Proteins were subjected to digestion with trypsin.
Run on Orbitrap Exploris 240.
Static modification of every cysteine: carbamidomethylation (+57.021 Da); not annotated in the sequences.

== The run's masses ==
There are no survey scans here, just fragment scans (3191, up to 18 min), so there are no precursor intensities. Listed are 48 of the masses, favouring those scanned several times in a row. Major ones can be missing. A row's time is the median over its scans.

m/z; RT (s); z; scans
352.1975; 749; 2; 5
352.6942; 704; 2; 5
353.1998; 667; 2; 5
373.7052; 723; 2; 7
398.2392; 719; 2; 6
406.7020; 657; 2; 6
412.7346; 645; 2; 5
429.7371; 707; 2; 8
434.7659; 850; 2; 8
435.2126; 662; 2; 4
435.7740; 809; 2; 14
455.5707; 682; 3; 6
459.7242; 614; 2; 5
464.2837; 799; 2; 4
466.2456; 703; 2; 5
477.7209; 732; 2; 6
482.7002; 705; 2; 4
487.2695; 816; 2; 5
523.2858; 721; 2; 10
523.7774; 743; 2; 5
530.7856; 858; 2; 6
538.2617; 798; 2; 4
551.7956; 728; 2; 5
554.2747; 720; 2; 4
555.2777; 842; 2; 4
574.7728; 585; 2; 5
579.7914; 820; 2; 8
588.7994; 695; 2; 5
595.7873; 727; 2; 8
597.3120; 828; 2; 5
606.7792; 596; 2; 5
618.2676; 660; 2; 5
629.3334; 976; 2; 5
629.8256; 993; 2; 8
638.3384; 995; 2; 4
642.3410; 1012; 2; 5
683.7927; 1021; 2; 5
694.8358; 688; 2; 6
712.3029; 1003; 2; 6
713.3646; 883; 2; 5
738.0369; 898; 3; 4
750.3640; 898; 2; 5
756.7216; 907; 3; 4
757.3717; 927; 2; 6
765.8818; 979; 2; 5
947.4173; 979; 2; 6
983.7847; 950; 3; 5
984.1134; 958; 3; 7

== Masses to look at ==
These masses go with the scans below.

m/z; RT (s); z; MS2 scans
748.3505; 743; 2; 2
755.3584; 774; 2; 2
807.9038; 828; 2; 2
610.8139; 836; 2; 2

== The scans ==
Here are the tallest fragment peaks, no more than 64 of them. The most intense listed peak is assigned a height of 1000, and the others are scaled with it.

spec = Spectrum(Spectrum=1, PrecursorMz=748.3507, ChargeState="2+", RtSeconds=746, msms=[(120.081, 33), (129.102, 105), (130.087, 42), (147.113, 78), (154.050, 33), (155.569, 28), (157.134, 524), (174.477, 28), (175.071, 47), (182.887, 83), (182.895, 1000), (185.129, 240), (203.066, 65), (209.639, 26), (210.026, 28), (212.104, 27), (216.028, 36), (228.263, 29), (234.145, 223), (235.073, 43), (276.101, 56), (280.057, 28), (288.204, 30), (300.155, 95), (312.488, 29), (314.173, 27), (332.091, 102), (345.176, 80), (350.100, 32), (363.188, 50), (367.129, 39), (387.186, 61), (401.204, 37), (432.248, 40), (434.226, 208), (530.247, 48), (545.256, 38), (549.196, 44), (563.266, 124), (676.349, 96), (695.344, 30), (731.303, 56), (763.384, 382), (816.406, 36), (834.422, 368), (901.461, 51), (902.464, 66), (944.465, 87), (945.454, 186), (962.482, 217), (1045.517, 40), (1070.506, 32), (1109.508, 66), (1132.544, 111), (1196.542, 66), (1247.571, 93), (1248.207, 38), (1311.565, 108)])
Peptide call: none found

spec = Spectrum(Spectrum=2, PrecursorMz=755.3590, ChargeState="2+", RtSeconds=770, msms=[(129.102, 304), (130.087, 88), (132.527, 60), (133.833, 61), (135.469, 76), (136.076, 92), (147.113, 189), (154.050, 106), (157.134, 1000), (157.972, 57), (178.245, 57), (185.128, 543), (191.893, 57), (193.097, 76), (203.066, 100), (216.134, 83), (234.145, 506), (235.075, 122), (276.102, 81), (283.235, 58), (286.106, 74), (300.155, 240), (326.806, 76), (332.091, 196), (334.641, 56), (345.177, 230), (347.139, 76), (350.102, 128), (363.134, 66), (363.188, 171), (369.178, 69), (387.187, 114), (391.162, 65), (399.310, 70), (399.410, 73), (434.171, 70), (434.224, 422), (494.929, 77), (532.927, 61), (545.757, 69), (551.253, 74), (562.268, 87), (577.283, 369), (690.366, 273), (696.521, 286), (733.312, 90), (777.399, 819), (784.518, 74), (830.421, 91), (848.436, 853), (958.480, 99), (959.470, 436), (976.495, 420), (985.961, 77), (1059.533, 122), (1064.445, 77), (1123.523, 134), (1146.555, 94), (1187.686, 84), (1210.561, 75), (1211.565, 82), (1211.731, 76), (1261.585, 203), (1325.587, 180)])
Peptide call: not identified

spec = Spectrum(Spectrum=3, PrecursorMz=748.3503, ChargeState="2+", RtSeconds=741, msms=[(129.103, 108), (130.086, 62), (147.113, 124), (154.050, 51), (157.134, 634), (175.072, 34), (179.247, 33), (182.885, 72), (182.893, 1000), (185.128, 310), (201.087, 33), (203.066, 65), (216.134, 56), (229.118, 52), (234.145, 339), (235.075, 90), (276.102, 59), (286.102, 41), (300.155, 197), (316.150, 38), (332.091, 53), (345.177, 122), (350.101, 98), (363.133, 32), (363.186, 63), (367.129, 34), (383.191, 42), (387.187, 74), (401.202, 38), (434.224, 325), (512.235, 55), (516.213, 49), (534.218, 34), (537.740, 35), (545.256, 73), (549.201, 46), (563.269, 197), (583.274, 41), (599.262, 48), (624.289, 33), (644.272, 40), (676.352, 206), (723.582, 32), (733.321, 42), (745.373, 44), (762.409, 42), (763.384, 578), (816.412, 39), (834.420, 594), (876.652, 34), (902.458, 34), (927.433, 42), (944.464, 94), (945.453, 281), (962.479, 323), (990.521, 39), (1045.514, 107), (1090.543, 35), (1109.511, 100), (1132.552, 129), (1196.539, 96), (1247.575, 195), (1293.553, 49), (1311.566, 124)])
Peptide call: no confident match

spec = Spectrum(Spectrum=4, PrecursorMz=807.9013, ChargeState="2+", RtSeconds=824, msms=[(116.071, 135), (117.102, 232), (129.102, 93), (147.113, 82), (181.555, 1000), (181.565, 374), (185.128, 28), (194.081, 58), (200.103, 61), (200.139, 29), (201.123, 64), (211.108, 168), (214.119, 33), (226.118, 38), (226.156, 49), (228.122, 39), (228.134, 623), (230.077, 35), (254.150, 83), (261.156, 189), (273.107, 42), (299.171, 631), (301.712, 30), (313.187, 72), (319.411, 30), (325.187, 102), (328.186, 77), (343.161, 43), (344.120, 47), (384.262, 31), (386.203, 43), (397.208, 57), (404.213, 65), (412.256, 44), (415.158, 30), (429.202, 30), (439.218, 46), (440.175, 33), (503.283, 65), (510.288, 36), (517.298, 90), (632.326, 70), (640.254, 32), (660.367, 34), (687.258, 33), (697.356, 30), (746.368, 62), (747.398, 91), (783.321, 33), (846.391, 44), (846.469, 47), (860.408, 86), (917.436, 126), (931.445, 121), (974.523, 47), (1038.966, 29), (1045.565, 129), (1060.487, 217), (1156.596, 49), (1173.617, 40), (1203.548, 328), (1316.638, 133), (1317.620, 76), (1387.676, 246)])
Peptide call: VQALE[Methyl]EANNDLE[Methyl]NK (90%)
Peaks accounted for: b3 = 299.171, b2 = 228.134, y10 = 1203.548, y12 = 1387.676, y9 = 1060.487, y2 = 261.156, b2-NH3 = 211.108, y11 = 1316.638, y8 = 931.445, y1-H2O = 129.102, y4 = 517.298, y7 = 860.408, y1 = 147.113, int(ALE[Methyl]) = 328.186, int(QAL) = 313.187, y5 = 632.326, y3 = 404.213, y6 = 746.368, int(QA) = 200.103, int(NND) = 344.120, b4 = 412.256, y3-H2O = 386.203, int(NDL) = 343.161, int(E[Methyl]E) = 273.107, int(ND) = 230.077, a4 = 384.262, int(ANND) = 415.158, a2 = 200.139, int(AL) = 185.128

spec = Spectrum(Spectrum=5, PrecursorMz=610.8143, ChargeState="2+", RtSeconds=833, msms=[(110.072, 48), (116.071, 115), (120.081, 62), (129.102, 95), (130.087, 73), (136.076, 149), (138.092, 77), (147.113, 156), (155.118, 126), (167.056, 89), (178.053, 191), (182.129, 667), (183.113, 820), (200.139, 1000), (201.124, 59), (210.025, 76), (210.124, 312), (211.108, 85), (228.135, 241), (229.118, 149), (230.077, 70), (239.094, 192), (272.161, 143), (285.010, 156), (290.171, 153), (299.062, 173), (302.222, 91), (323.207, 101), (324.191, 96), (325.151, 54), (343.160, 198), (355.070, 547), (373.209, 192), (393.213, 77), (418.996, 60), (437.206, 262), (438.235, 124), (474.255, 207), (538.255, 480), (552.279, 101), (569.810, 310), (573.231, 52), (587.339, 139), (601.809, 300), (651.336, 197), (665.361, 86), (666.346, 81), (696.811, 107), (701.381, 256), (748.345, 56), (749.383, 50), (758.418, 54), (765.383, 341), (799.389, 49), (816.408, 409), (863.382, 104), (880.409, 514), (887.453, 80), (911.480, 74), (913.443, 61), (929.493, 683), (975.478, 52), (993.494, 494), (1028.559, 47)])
Peptide call: QVLDNLTM[Oxidation]E[Methyl]K (90%)
Peaks accounted for: a2 = 200.139, y8-CH4SO = 929.493, y7 = 880.409, y8 = 993.494, y4 = 538.255, y7-CH4SO = 816.408, y6 = 765.383, b2-H2O = 210.124, prec-H2O++ = 601.809, y3 = 437.206, y6-CH4SO = 701.381, b2 = 228.135, y4-CH4SO = 474.255, int(LDN) = 343.160, y5 = 651.336, y3-CH4SO = 373.209, y1 = 147.113, y2 = 290.171, int(LD) = 229.118, y2-H2O = 272.161, y5-CH4SO = 587.339, b4-H2O = 438.235, y7-NH3 = 863.382, b5-H2O = 552.279, b3-H2O = 323.207, b3-NH3 = 324.191, y1-H2O = 129.102, b6-H2O = 665.361, b2-NH3 = 211.108, b6-NH3 = 666.346, y1-NH3 = 130.087, int(DN) = 230.077, b8-H2O = 913.443, int(LD-CO) = 201.124, y8-H2O = 975.478, y9-CH4SO = 1028.559

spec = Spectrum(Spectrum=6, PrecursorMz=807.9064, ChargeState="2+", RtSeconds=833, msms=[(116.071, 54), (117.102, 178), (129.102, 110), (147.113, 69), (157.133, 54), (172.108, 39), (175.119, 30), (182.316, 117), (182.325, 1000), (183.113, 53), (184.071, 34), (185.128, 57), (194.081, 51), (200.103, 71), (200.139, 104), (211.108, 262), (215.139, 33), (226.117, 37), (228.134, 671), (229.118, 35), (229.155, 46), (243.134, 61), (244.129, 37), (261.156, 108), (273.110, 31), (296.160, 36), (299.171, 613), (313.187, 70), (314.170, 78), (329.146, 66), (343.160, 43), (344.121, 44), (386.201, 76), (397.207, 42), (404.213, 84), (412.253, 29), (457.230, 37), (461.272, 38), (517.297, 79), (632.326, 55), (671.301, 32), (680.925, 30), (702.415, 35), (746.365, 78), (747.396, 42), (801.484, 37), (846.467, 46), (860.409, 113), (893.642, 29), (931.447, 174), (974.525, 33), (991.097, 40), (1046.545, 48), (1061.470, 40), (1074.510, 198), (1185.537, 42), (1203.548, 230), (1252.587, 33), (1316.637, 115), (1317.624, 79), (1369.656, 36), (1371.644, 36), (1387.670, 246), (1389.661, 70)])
Same precursor as scan 4 and at about the same time. A modification may sit on another residue here, which would move the fragments between the two sites. Shared peaks include that scan's y4, y5, y6, y7, y8, y10, y11 and y12.
Peptide call: VQALEE[Methyl]ANNDLE[Methyl]NK (90%)
Peaks accounted for: b2 = 228.134, b3 = 299.171, b2-NH3 = 211.108, y12 = 1387.670, y10 = 1203.548, y9 = 1074.510, y8 = 931.447, y11 = 1316.637, y7 = 860.409, y1-H2O = 129.102, y2 = 261.156, a2 = 200.139, y3 = 404.213, y4 = 517.297, int(ALE) = 314.170, y6 = 746.365, y3-H2O = 386.201, int(QA) = 200.103, int(QAL) = 313.187, y1 = 147.113, int(E[Methyl]AN) = 329.146, int(LE) = 243.134, int(AL) = 185.128, y5 = 632.326, int(AL-CO) = 157.133, int(NND) = 344.121, int(NDL) = 343.160, y10-H2O = 1185.537, int(QA-CO) = 172.108, y2-NH3 = 244.129, int(ALEE[Methyl]) = 457.230, y12-H2O = 1369.656, int(ALE-H2O) = 296.160, int(DL) = 229.118, int(LE-CO) = 215.139, int(EE[Methyl]) = 273.110, b4 = 412.253

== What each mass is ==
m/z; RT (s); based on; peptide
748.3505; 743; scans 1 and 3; unknown
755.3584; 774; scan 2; unknown
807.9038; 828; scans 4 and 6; VQALEE[Methyl]ANNDLE[Methyl]NK
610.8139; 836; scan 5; QVLDNLTM[Oxidation]E[Methyl]K